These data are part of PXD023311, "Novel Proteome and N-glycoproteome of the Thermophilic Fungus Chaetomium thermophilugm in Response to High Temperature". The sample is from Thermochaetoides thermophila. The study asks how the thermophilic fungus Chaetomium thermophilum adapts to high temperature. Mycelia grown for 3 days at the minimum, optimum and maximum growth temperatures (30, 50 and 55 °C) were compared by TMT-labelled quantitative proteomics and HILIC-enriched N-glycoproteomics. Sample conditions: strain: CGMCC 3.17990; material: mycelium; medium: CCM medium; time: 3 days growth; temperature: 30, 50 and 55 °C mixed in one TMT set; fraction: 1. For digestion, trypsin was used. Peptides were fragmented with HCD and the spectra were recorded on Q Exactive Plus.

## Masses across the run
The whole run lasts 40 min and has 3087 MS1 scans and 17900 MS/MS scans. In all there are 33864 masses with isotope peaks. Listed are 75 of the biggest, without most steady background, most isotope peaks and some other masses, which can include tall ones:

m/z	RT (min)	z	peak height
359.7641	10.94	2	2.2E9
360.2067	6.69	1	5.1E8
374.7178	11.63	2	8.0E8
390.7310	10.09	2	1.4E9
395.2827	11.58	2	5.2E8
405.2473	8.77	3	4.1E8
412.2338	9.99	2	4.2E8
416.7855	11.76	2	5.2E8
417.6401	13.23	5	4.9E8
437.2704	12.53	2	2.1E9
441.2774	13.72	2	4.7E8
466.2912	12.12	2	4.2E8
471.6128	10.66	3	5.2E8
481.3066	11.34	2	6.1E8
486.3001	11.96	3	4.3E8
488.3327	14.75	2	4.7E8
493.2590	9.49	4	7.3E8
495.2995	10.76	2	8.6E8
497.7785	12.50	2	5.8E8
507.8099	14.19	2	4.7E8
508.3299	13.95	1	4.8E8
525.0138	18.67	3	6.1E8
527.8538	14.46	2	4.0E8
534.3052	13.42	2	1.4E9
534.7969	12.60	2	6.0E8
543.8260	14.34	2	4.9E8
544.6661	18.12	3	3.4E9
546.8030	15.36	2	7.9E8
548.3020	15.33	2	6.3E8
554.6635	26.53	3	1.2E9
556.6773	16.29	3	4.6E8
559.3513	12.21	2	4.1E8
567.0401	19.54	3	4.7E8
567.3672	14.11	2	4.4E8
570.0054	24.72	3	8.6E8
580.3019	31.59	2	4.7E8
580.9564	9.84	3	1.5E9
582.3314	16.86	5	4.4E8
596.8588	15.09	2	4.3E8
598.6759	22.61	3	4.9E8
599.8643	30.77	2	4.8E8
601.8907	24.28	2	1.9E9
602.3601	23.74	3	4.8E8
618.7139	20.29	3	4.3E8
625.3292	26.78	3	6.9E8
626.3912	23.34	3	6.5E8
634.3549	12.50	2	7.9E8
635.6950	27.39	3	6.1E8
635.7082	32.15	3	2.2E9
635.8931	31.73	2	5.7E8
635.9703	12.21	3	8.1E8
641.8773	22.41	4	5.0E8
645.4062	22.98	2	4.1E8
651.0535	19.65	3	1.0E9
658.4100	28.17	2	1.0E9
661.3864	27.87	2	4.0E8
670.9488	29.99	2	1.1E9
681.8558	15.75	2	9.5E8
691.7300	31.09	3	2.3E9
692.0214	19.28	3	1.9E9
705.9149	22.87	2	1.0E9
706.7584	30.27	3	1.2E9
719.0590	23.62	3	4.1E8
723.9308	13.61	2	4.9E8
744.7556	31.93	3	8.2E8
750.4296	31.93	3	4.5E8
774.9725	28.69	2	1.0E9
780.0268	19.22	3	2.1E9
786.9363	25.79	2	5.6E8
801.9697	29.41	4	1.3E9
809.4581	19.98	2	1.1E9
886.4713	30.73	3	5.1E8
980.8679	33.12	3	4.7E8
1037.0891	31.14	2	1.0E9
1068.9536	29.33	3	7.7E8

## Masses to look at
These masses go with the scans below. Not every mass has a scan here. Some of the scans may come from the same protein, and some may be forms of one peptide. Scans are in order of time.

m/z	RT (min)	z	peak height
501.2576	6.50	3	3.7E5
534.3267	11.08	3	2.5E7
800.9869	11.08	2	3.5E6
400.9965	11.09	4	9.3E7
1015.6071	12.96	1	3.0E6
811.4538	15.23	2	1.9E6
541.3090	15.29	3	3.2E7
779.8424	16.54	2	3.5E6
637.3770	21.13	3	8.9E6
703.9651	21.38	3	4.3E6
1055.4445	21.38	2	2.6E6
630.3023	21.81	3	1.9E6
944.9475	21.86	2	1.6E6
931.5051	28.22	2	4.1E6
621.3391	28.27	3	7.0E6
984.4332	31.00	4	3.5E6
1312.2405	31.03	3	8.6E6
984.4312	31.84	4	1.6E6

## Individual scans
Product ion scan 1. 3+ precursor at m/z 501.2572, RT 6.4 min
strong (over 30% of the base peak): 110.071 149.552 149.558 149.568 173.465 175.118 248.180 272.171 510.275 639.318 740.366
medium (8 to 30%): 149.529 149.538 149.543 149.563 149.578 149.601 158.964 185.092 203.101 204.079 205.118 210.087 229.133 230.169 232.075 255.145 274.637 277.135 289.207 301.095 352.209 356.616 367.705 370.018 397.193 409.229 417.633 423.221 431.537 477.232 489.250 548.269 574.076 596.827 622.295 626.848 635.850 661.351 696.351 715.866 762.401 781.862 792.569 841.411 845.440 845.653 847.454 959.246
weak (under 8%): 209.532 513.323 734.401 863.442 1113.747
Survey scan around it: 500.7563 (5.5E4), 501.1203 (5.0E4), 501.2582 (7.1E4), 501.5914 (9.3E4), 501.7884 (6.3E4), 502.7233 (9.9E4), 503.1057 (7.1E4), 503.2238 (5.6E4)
First choice: [+229.1629]-AC[+57.0215]SLTTETHPR
Reliability: near certain
Protein: Glucanase (CTHT_0031000, G0S477, Chaetomium thermophilum)
Ions assigned: {"y6": 740.366, "y2": 272.171, "y4": 510.275, "y5": 639.318, "imm(H)": 110.071, "y1": 175.118, "b3": 548.269, "y3": 409.229, "y7": 841.411, "b6-H2O": 845.440, "b5": 762.401, "intact tag": 230.169, "y2-NH3": 255.145, "b4": 661.351, "y3^2": 205.118, "y5-NH3": 622.295, "b6": 863.442, "a5": 734.401}

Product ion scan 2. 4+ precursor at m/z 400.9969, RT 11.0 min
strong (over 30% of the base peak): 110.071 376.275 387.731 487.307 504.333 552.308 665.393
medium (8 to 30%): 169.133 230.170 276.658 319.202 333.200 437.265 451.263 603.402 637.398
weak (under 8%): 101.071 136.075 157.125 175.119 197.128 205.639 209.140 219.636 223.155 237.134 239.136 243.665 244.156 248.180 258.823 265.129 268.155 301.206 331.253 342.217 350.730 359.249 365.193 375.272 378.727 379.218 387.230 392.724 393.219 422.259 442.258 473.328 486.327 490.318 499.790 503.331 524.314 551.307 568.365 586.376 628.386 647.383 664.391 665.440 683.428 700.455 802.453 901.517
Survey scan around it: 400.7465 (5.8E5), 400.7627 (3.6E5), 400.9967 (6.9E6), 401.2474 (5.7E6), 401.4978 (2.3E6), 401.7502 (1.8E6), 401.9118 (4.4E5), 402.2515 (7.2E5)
First choice: [+229.1629]-AHNIHVPVQK[+229.1629]
Reliability: near certain
Protein: NADH dehydrogenase [ubiquinone] iron-sulfur protein 4, mitochondrial (CTHT_0039340, G0S3Y7, Chaetomium thermophilum)
Ions assigned: {"b4": 665.393, "imm(H)": 110.071, "y2": 504.333, "y1": 376.275, "y2-NH3": 487.307, "b3": 552.308, "b6^2": 451.263, "a4": 637.398, "internal VP-CO": 169.133, "intact tag": 230.170, "b3^2": 276.658, "b4^2": 333.200, "y3": 603.402, "b5": 802.453, "y2-H2O": 486.327, "b1": 301.206, "internal HV-CO": 209.140, "y4": 700.455, "internal VP": 197.128, "a3": 524.314, "b7^2": 499.790, "b5-H2O^2": 392.724, "y3-NH3": 586.376, "y2-NH3^2": 244.156, "b4-H2O": 647.383, "internal HV": 237.134, "b2^2": 219.636, "y4^2": 350.730, "y4-NH3^2": 342.217, "b6-H2O^2": 442.258, "y4-NH3": 683.428, "imm(Q)": 101.071, "internal HNI": 365.193, "b5^3": 268.155, "b6": 901.517, "b5-NH3^2": 393.219, "y1-NH3": 359.249}

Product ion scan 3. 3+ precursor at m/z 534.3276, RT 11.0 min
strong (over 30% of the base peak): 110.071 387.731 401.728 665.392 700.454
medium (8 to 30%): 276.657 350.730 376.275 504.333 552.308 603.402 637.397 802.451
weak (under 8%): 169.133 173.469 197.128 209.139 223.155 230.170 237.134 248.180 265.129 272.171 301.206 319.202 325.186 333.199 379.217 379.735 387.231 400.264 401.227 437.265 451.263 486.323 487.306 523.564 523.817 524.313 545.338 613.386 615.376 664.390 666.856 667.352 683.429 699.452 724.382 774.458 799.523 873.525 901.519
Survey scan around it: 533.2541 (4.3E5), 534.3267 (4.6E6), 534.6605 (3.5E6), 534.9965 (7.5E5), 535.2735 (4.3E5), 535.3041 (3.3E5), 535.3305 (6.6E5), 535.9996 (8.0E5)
The same neutral mass as scan 2, at another charge and at about the same time. The peaks in common include scan 2's b5, b6, b6^2, y1, y2, y3, y4 and y4^2.
First choice: [+229.1629]-AHNIHVPVQK[+229.1629]
Reliability: near certain
Protein: NADH dehydrogenase [ubiquinone] iron-sulfur protein 4, mitochondrial (CTHT_0039340, G0S3Y7, Chaetomium thermophilum)
Ions assigned: {"y4": 700.454, "b4": 665.392, "b5^2": 401.728, "imm(H)": 110.071, "y2": 504.333, "b3": 552.308, "b5": 802.451, "a4": 637.397, "y3": 603.402, "b3^2": 276.657, "y1": 376.275, "y4^2": 350.730, "internal VP-CO": 169.133, "intact tag": 230.170, "y5": 799.523, "b6^2": 451.263, "b4^2": 333.199, "b6": 901.519, "internal HV-CO": 209.139, "a5": 774.458, "internal VP": 197.128, "y2-NH3": 487.306, "internal HV": 237.134, "a6": 873.525, "a3": 524.313, "b1": 301.206, "internal PVQ": 325.186, "y2-H2O": 486.323, "y4-NH3": 683.429, "y5^2": 400.264}

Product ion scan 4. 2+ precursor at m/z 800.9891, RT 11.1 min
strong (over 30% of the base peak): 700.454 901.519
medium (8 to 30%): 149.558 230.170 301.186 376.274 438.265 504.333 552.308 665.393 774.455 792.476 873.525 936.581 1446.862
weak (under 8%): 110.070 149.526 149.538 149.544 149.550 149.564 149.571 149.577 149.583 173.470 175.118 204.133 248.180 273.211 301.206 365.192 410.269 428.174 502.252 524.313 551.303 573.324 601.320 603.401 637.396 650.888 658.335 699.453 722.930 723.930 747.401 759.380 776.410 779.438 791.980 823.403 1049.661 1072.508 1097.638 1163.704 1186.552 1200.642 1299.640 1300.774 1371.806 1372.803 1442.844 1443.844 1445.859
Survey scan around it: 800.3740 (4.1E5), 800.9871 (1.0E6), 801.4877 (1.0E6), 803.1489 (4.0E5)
The same neutral mass as scan 3, in a different charge state and at about the same time. Shared peaks include that scan's b1, b3, b4, b6, y1, y2, y3 and y4.
First choice: [+229.1629]-AHNIHVPVQK[+229.1629]
Reliability: near certain
Protein: NADH dehydrogenase [ubiquinone] iron-sulfur protein 4, mitochondrial (CTHT_0039340, G0S3Y7, Chaetomium thermophilum)
Ions assigned: {"y4": 700.454, "b6": 901.519, "b3": 552.308, "b4": 665.393, "y6": 936.581, "intact tag": 230.170, "y1": 376.274, "b2": 438.265, "y2": 504.333, "a6": 873.525, "p-NH3^2": 792.476, "b1": 301.206, "a4": 637.396, "y9^2": 650.888, "y7": 1049.661, "internal HNI": 365.192, "p-H2O^2": 791.980, "y8": 1163.704, "y3": 603.401, "a1": 273.211, "imm(H)": 110.070, "y9": 1300.774, "a3": 524.313, "a2": 410.269, "b8": 1097.638, "internal HNIH": 502.252}

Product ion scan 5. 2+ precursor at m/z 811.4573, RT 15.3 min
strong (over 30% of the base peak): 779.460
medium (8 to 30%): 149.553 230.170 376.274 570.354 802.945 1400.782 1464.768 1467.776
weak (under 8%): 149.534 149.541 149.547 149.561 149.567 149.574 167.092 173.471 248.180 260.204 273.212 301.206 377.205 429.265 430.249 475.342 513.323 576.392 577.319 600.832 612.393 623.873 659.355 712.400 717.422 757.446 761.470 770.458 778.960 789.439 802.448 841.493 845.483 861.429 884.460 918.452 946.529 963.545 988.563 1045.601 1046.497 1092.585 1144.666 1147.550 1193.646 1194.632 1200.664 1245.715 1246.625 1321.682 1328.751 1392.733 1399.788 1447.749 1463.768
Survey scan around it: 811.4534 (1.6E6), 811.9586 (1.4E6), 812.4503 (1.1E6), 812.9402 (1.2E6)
First choice: [+229.1629]-M[+15.9949]TVVTQFH[+57.0215]K[+229.1629]
Reliability: very likely
Protein: Glucanase (CTHT_0031000, G0S477, Chaetomium thermophilum)
Ions assigned: {"p-CH4SO^2": 779.460, "intact tag": 230.170, "y1": 376.274, "p-NH3^2": 802.945, "y2": 570.354, "y5": 946.529, "p-H2O^2": 802.448, "b7-CH4SO": 988.563, "y6": 1045.601, "y7": 1144.666, "y3": 717.422, "b3-CH4SO": 513.323, "y8": 1245.715, "b6-CH4SO": 841.493, "b4-CH4SO": 612.393, "b3": 577.319, "y4": 845.483, "b1": 377.205}

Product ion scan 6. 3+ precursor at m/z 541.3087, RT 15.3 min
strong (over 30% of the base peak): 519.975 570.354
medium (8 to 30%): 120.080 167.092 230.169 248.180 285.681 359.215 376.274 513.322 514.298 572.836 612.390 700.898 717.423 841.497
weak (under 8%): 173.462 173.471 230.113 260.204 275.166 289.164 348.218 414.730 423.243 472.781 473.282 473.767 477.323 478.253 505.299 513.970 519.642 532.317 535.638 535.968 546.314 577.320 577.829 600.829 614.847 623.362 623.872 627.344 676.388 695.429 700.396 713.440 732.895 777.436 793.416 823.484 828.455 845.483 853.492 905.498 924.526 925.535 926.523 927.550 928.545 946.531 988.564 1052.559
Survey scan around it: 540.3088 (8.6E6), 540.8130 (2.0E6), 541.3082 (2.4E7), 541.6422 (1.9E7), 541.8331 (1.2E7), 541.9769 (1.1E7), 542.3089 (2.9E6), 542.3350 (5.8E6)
The same neutral mass as scan 5, at another charge and at about the same time. The peaks in common include scan 5's b3, y1, y2, y3, y4 and y5.
First choice: [+229.1629]-M[+15.9949]TVVTQFH[+57.0215]K[+229.1629]
Reliability: very likely
Protein: Glucanase (CTHT_0031000, G0S477, Chaetomium thermophilum)
Ions assigned: {"p-CH4SO^3": 519.975, "y2": 570.354, "y1": 376.274, "y2^2": 285.681, "y3": 717.423, "intact tag": 230.169, "y3^2": 359.215, "b6-CH4SO": 841.497, "b4-CH4SO": 612.390, "imm(F)": 120.080, "y6-H2O^2": 514.298, "b3-CH4SO": 513.322, "y7^2": 572.836, "b5-CH4SO": 713.440, "b4": 676.388, "y5^2": 473.767, "b3": 577.320, "b7-CH4SO": 988.564, "y8-NH3^2": 614.847, "y5": 946.531, "b6": 905.498, "b5": 777.436, "y4": 845.483, "p-NH3^3 isotope": 535.968, "p-NH3^3": 535.638, "b7": 1052.559, "y3-NH3": 700.396, "y8^2": 623.362, "y4-NH3^2": 414.730, "y4-NH3": 828.455, "y4^2": 423.243, "b2": 478.253}

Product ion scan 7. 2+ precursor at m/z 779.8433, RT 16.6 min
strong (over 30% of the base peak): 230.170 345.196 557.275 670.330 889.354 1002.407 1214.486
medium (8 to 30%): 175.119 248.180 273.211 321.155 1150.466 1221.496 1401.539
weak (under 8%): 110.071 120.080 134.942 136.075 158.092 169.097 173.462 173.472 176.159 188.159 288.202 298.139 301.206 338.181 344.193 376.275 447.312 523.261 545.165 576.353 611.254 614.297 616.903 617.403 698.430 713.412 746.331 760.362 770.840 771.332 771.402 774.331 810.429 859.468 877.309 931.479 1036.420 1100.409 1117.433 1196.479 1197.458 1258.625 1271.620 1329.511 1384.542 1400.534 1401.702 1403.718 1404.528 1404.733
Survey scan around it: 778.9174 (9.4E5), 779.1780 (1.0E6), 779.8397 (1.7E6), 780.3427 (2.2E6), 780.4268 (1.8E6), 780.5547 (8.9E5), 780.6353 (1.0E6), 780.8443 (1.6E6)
First choice: [+229.1629]-DPDGC[+57.0215]DFNAYR
Reliability: near certain
Protein: Glucanase (CTHT_0031000, G0S477, Chaetomium thermophilum)
Ions assigned: {"y10": 1214.486, "b1": 345.196, "y8": 1002.407, "y5": 670.330, "b6": 889.354, "b3": 557.275, "intact tag": 230.170, "y1": 175.119, "b9": 1221.496, "b8": 1150.466, "y2-NH3": 321.155, "p-H2O^2": 770.840, "imm(Y)": 136.075, "b7": 1036.420, "p-NH3^2": 771.332, "b5": 774.331, "y9": 1117.433, "imm(F)": 120.080, "y1-NH3": 158.092, "internal PDGC[+57.0215]D": 545.165, "y10-NH3": 1197.458, "b4": 614.297, "y9-NH3": 1100.409, "y2": 338.181, "y4": 523.261, "a5": 746.331, "y10-H2O": 1196.479}

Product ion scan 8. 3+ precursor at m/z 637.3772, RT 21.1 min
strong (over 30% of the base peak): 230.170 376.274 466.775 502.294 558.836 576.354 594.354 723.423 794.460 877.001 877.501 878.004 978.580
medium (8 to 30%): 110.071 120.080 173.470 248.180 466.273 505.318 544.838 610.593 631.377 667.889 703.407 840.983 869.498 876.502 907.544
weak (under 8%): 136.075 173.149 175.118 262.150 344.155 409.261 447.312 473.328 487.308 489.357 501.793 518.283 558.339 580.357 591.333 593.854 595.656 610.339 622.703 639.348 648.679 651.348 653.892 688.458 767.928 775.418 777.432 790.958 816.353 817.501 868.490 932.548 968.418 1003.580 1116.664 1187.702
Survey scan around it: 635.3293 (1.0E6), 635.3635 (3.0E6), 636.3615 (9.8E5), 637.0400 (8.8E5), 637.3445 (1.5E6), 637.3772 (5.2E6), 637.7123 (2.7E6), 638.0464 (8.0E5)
First choice: [+229.1629]-TK[+229.1629]EDAIAFAEK[+229.1629]
Reliability: near certain
Protein: NADH dehydrogenase [ubiquinone] iron-sulfur protein 4, mitochondrial (CTHT_0039340, G0S3Y7, Chaetomium thermophilum)
Ions assigned: {"b4^2": 466.775, "b7^2": 594.354, "b6^2": 558.836, "y5": 794.460, "b5^2": 502.294, "y4": 723.423, "y3": 576.354, "y1": 376.274, "intact tag": 230.170, "y7": 978.580, "y2": 505.318, "b8^2": 667.889, "b9^2": 703.407, "p-H2O^3": 631.377, "y6": 907.544, "imm(F)": 120.080, "b4": 932.548, "b5": 1003.580, "y3-H2O": 558.339, "b7": 1187.702, "b10^2": 767.928, "b6": 1116.664, "b3^2": 409.261, "y5-NH3": 777.432, "y2-H2O": 487.308}

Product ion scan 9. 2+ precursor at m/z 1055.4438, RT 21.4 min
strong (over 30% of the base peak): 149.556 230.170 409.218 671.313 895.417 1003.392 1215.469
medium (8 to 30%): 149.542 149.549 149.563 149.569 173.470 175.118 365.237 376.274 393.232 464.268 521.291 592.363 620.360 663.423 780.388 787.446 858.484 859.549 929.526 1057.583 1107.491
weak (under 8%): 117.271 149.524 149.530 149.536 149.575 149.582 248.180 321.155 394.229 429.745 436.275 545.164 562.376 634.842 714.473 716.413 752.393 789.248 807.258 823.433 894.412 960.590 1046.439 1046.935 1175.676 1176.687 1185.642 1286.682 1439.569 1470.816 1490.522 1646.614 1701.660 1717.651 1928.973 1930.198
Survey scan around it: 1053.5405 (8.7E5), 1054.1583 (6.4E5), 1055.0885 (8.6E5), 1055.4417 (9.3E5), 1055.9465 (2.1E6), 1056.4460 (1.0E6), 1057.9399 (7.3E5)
First choice: [+229.1629]-YAGVC[+57.0215]DPDGC[+57.0215]DFN[+0.9840]AYR
Reliability: near certain
Protein: Glucanase (CTHT_0031000, G0S477, Chaetomium thermophilum)
Ions assigned: {"b6": 895.417, "y10": 1215.469, "y8": 1003.392, "y5": 671.313, "intact tag": 230.170, "y3": 409.218, "b1": 393.232, "b8": 1107.491, "b2": 464.268, "y1": 175.118, "b4": 620.360, "a1": 365.237, "b3": 521.291, "a4": 592.363, "b5": 780.388, "b11": 1439.569, "a2": 436.275, "p-NH3^2": 1046.935, "y2-NH3": 321.155, "a5": 752.393, "y14": 1646.614, "internal PDGC[+57.0215]D": 545.164, "y12": 1490.522, "p-H2O^2": 1046.439, "y15": 1717.651, "b13": 1701.660}

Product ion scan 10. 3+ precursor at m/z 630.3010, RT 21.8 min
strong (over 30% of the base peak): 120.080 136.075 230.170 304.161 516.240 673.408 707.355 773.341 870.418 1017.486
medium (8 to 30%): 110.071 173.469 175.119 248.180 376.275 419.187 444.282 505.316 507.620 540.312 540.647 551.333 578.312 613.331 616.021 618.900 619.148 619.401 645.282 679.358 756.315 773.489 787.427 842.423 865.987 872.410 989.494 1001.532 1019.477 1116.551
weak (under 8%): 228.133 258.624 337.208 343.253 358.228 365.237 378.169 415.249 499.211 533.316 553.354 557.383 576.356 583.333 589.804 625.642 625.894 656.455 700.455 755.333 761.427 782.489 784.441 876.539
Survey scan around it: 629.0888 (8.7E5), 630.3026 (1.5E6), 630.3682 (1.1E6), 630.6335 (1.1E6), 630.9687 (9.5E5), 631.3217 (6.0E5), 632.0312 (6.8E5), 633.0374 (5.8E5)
First choice: [+229.1629]-QGYEYFVQEPN[+0.9840]ER
Reliability: near certain
Protein: NADH dehydrogenase [ubiquinone] iron-sulfur protein 4, mitochondrial (CTHT_0039340, G0S3Y7, Chaetomium thermophilum)
Ions assigned: {"b5": 870.418, "b4": 707.355, "y2": 304.161, "imm(F)": 120.080, "b6": 1017.486, "imm(Y)": 136.075, "y4": 516.240, "y6": 773.341, "intact tag": 230.170, "y7": 872.410, "y1": 175.119, "a5": 842.423, "y3": 419.187, "b3": 578.312, "a6": 989.494, "y5": 645.282, "y6-NH3": 756.315, "y8": 1019.477, "b7": 1116.551, "a4": 679.358, "b2": 415.249, "y6-H2O": 755.333, "y4-NH3": 499.211, "y4^2": 258.624, "b1": 358.228, "internal VQ": 228.133, "y6-H2O^2": 378.169}

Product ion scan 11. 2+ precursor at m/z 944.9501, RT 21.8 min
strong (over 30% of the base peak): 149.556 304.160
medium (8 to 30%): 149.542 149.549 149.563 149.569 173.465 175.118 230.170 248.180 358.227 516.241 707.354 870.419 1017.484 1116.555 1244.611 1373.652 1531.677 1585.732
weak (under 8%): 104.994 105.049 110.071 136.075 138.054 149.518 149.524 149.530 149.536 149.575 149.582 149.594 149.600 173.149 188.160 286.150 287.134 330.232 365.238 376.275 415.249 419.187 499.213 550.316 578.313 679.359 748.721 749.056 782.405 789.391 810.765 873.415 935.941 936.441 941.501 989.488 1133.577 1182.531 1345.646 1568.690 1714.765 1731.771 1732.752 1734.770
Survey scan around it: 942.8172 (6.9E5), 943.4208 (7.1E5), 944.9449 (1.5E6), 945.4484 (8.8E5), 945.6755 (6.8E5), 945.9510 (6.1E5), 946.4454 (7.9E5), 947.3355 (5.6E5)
Same neutral mass as scan 10, in a different charge state and at about the same time. Shared peaks include that scan's b4, b5, b6, b7, y1, y2, y3 and y4.
First choice: [+229.1629]-QGYEYFVQEPN[+0.9840]ER
Reliability: near certain
Protein: NADH dehydrogenase [ubiquinone] iron-sulfur protein 4, mitochondrial (CTHT_0039340, G0S3Y7, Chaetomium thermophilum)
Ions assigned: {"y2": 304.160, "intact tag": 230.170, "b6": 1017.484, "y1": 175.118, "y4": 516.241, "b5": 870.419, "b4": 707.354, "b11": 1585.732, "b7": 1116.555, "b9": 1373.652, "b8": 1244.611, "b1": 358.227, "y12": 1531.677, "a1": 330.232, "y9": 1182.531, "imm(Y)": 136.075, "y4-NH3": 499.213, "a3": 550.316, "p-NH3^2": 936.441, "b3": 578.313, "b2": 415.249, "y2-NH3": 287.134, "a6": 989.488, "a4": 679.359, "y3": 419.187, "p-H2O^2": 935.941, "b12": 1714.765, "y2-H2O": 286.150}

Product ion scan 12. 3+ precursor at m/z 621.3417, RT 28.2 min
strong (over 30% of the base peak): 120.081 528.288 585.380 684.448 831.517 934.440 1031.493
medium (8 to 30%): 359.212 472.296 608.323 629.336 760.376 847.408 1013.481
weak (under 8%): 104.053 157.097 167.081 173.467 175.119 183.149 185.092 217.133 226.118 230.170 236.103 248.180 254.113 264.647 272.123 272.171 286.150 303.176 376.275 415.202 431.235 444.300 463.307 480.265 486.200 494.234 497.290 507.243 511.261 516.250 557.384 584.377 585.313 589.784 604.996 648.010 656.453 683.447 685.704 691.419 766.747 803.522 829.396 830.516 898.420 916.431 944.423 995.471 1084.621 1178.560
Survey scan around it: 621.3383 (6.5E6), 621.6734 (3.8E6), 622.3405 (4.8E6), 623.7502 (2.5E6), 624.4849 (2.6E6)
First choice: [+229.1629]-EILVFPSSMTPQQR
Reliability: very likely
Protein: Uncharacterized protein (CTHT_0007650, G0RYR7, Chaetomium thermophilum)
Ions assigned: {"b4": 684.448, "b3": 585.380, "imm(F)": 120.081, "b5": 831.517, "y9": 1031.493, "y4": 528.288, "y8": 934.440, "y7": 847.408, "b2": 472.296, "y5": 629.336, "y6": 760.376, "y9-H2O": 1013.481, "b1": 359.212, "y4-NH3": 511.261, "y9^2": 516.250, "internal PSS-H2O": 254.113, "internal PS-CO": 157.097, "a5": 803.522, "internal PS": 185.092, "a4": 656.453, "y1": 175.119, "intact tag": 230.170, "y8-H2O": 916.431, "y4^2": 264.647, "a3": 557.384, "internal PSS": 272.123, "internal PS-H2O": 167.081, "a2": 444.300, "y7-H2O^2": 415.202, "y7-H2O": 829.396, "internal PQ": 226.118, "y9-H2O^2": 507.243, "b8-H2O": 1084.621, "y2-NH3": 286.150, "imm(M)": 104.053, "y2": 303.176, "y3": 431.235, "y10": 1178.560, "y10^2": 589.784}

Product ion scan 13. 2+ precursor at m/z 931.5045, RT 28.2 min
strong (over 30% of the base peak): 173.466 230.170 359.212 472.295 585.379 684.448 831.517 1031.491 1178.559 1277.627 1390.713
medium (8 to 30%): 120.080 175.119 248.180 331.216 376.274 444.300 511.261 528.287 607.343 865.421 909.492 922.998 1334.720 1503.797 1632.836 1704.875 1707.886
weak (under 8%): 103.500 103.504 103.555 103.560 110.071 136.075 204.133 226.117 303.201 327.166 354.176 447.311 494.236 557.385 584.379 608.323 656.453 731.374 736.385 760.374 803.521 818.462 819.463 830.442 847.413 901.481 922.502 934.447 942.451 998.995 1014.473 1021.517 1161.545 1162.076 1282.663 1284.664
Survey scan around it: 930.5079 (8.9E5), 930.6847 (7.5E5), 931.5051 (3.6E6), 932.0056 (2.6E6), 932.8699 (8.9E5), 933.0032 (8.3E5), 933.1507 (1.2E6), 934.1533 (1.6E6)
The same neutral mass as scan 12, in a different charge state and at about the same time. The peaks in common include scan 12's b5, y1, y4, y6, y7, y8, y9 and y10.
First choice: [+229.1629]-EILVFPSSMTPQQR
Reliability: near certain
Protein: Uncharacterized protein (CTHT_0007650, G0RYR7, Chaetomium thermophilum)
Ions assigned: {"y9": 1031.491, "b4": 684.448, "b3": 585.379, "y10": 1178.559, "b5": 831.517, "b1": 359.212, "b2": 472.295, "y11": 1277.627, "intact tag": 230.170, "y12": 1390.713, "imm(F)": 120.080, "y13": 1503.797, "y4-NH3": 511.261, "a1": 331.216, "a2": 444.300, "y1": 175.119, "p-NH3^2": 922.998, "y4": 528.287, "b10": 1334.720, "a5": 803.521, "p-H2O^2": 922.502, "a3": 557.385, "a4": 656.453, "internal PQ": 226.117, "y7": 847.413, "y8": 934.447, "internal PQQ": 354.176, "y9-NH3": 1014.473, "y6": 760.374, "internal TPQ": 327.166}

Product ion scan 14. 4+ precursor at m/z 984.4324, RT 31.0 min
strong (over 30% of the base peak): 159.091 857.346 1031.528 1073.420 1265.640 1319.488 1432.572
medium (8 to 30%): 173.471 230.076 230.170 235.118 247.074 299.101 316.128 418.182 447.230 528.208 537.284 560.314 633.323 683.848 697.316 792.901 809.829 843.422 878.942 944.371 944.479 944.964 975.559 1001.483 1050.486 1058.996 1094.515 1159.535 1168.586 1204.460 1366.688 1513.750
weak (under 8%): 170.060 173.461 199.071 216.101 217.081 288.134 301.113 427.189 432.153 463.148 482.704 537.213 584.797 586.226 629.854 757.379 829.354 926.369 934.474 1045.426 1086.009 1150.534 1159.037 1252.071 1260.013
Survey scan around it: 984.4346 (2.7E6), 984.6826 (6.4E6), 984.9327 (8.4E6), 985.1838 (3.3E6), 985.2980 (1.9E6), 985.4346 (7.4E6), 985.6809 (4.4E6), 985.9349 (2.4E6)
First choice: [+229.1629]-YGSC[+57.0215]C[+57.0215]SEMDIWEAN[+0.9840]NMATAFTPHPC[+57.0215]TIIGQSR
Reliability: very likely
Lower-ranked matches: [+229.1629]-YGSC[+57.0215]C[+57.0215]SEMDIWEANN[+0.9840]MATAFTPHPC[+57.0215]TIIGQSR (long shot)
Protein: Glucanase (CTHT_0031000, G0S477, Chaetomium thermophilum)
Ions assigned, taking the likeliest candidate: {"y9": 1031.528, "b9": 1319.488, "y11": 1265.640, "imm(W)": 159.091, "b7": 1073.420, "b10": 1432.572, "b5": 857.346, "y20^2": 1094.515, "y19^2": 1058.996, "y16^2": 878.942, "y15^2": 843.422, "b4": 697.316, "y12": 1366.688, "b6": 944.371, "y18^2": 1001.483, "y4": 447.230, "y21^2 isotope": 1159.535, "internal WE": 316.128, "y11^2": 633.323, "b8": 1204.460, "internal PH": 235.118, "y10": 1168.586, "internal N[+0.9840]N": 230.076, "y14^2": 792.901, "y5": 560.314, "intact tag": 230.170, "y19-NH3^2": 1050.486, "internal MD": 247.074, "y12^2": 683.848, "y13": 1513.750, "b3": 537.284, "y22^2": 1252.071, "internal SE-H2O": 199.071, "b6-H2O": 926.369, "y13^2": 757.379, "y21^2": 1159.037, "y20-NH3^2": 1086.009, "internal SE": 217.081, "y8": 934.474, "a7": 1045.426, "internal AN[+0.9840]NM": 432.153, "internal SEMD": 463.148, "y10^2": 584.797, "internal WE-CO": 288.134, "internal AN[+0.9840]N": 301.113, "a5": 829.354}

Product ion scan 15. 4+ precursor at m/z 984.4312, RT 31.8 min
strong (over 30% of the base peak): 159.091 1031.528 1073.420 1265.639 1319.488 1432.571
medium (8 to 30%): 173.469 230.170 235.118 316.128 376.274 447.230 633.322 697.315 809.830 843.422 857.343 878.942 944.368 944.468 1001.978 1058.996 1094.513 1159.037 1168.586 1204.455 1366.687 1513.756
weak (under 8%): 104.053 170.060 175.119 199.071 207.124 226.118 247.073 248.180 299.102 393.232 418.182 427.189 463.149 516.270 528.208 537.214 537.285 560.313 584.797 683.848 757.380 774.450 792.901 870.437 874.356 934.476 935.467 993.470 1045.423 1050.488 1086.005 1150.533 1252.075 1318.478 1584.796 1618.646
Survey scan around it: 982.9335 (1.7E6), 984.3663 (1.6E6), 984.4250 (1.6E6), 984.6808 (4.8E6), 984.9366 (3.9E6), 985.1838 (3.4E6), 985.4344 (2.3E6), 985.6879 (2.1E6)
Same precursor as scan 14. A modification may sit on another residue here, which would move the fragments between the two sites. The peaks in common include that scan's y13^2, y14^2, y15^2, y16^2, y19^2, y20^2, y21^2 and y22^2.
First choice: [+229.1629]-YGSC[+57.0215]C[+57.0215]SEMDIWEANN[+0.9840]MATAFTPHPC[+57.0215]TIIGQSR
Reliability: very likely
Lower-ranked matches: [+229.1629]-YGSC[+57.0215]C[+57.0215]SEMDIWEAN[+0.9840]NMATAFTPHPC[+57.0215]TIIGQSR (long shot)
Same sequence; the site is what is uncertain.
Protein: Glucanase (CTHT_0031000, G0S477, Chaetomium thermophilum)
Ions assigned, taking the likeliest candidate: {"y9": 1031.528, "b9": 1319.488, "y11": 1265.639, "b10": 1432.571, "imm(W)": 159.091, "b7": 1073.420, "y16^2": 878.942, "b5": 857.343, "y17^2": 944.468, "y19^2": 1058.996, "y20^2": 1094.513, "y15^2": 843.422, "y12": 1366.687, "internal WE": 316.128, "y18^2": 1001.978, "y11^2": 633.322, "b4": 697.315, "b8": 1204.455, "internal PH": 235.118, "intact tag": 230.170, "y10": 1168.586, "y21^2": 1159.037, "y4": 447.230, "y13": 1513.756, "y14^2": 792.901, "internal MD": 247.073, "y12^2": 683.848, "y19-NH3^2": 1050.488, "y1": 175.119, "imm(M)": 104.053, "y7": 774.450, "y13^2": 757.380, "y22^2": 1252.075, "y14": 1584.796, "b1": 393.232, "y20-NH3^2": 1086.005, "y9^2": 516.270, "y5": 560.313, "y10^2": 584.797, "b3": 537.285, "y21-NH3^2": 1150.533, "internal SEMD": 463.149, "b11": 1618.646, "a7": 1045.423, "y8": 934.476, "internal PH-CO": 207.124, "y18-NH3^2": 993.470}

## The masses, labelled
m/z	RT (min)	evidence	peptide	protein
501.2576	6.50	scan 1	[+229.1629]-AC[+57.0215]SLTTETHPR	Glucanase (G0S477)
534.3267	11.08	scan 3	[+229.1629]-AHNIHVPVQK[+229.1629]	NADH dehydrogenase [ubiquinone] iron-sulfur protein 4, mitochondrial (G0S3Y7)
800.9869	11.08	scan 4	[+229.1629]-AHNIHVPVQK[+229.1629]	NADH dehydrogenase [ubiquinone] iron-sulfur protein 4, mitochondrial (G0S3Y7)
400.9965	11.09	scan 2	[+229.1629]-AHNIHVPVQK[+229.1629]	NADH dehydrogenase [ubiquinone] iron-sulfur protein 4, mitochondrial (G0S3Y7)
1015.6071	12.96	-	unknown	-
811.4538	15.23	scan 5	[+229.1629]-M[+15.9949]TVVTQFH[+57.0215]K[+229.1629]	Glucanase (G0S477)
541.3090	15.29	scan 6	[+229.1629]-M[+15.9949]TVVTQFH[+57.0215]K[+229.1629]	Glucanase (G0S477)
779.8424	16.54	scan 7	[+229.1629]-DPDGC[+57.0215]DFNAYR	Glucanase (G0S477)
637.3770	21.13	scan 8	[+229.1629]-TK[+229.1629]EDAIAFAEK[+229.1629]	NADH dehydrogenase [ubiquinone] iron-sulfur protein 4, mitochondrial (G0S3Y7)
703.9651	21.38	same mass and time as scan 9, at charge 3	[+229.1629]-YAGVC[+57.0215]DPDGC[+57.0215]DFN[+0.9840]AYR	Glucanase (G0S477)
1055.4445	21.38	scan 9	[+229.1629]-YAGVC[+57.0215]DPDGC[+57.0215]DFN[+0.9840]AYR	Glucanase (G0S477)
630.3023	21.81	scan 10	[+229.1629]-QGYEYFVQEPN[+0.9840]ER	NADH dehydrogenase [ubiquinone] iron-sulfur protein 4, mitochondrial (G0S3Y7)
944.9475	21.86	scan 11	[+229.1629]-QGYEYFVQEPN[+0.9840]ER	NADH dehydrogenase [ubiquinone] iron-sulfur protein 4, mitochondrial (G0S3Y7)
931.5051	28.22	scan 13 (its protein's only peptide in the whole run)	[+229.1629]-EILVFPSSMTPQQR	Uncharacterized protein (G0RYR7) (rests on one peptide)
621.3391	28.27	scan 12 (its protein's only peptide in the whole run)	[+229.1629]-EILVFPSSMTPQQR	Uncharacterized protein (G0RYR7) (rests on one peptide)
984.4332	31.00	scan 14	[+229.1629]-YGSC[+57.0215]C[+57.0215]SEMDIWEAN[+0.9840]NMATAFTPHPC[+57.0215]TIIGQSR	Glucanase (G0S477)
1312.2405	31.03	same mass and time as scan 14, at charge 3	[+229.1629]-YGSC[+57.0215]C[+57.0215]SEMDIWEAN[+0.9840]NMATAFTPHPC[+57.0215]TIIGQSR	Glucanase (G0S477)
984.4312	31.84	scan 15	[+229.1629]-YGSC[+57.0215]C[+57.0215]SEMDIWEANN[+0.9840]MATAFTPHPC[+57.0215]TIIGQSR (site uncertain)	Glucanase (G0S477)

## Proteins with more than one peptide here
- Scans 1, 5, 6, 7, 9, 14 and 15: 5 peptides of Glucanase (CTHT_0031000, G0S477, Chaetomium thermophilum). These scans cover residues 21-31, 225-256, 271-286 and 305-313 of its 530 residues.
- Scans 2, 3, 4, 8, 10 and 11: 3 peptides of NADH dehydrogenase [ubiquinone] iron-sulfur protein 4, mitochondrial (CTHT_0039340, G0S3Y7, Chaetomium thermophilum). These scans cover residues 35-44 and 163-186 of its 210 residues.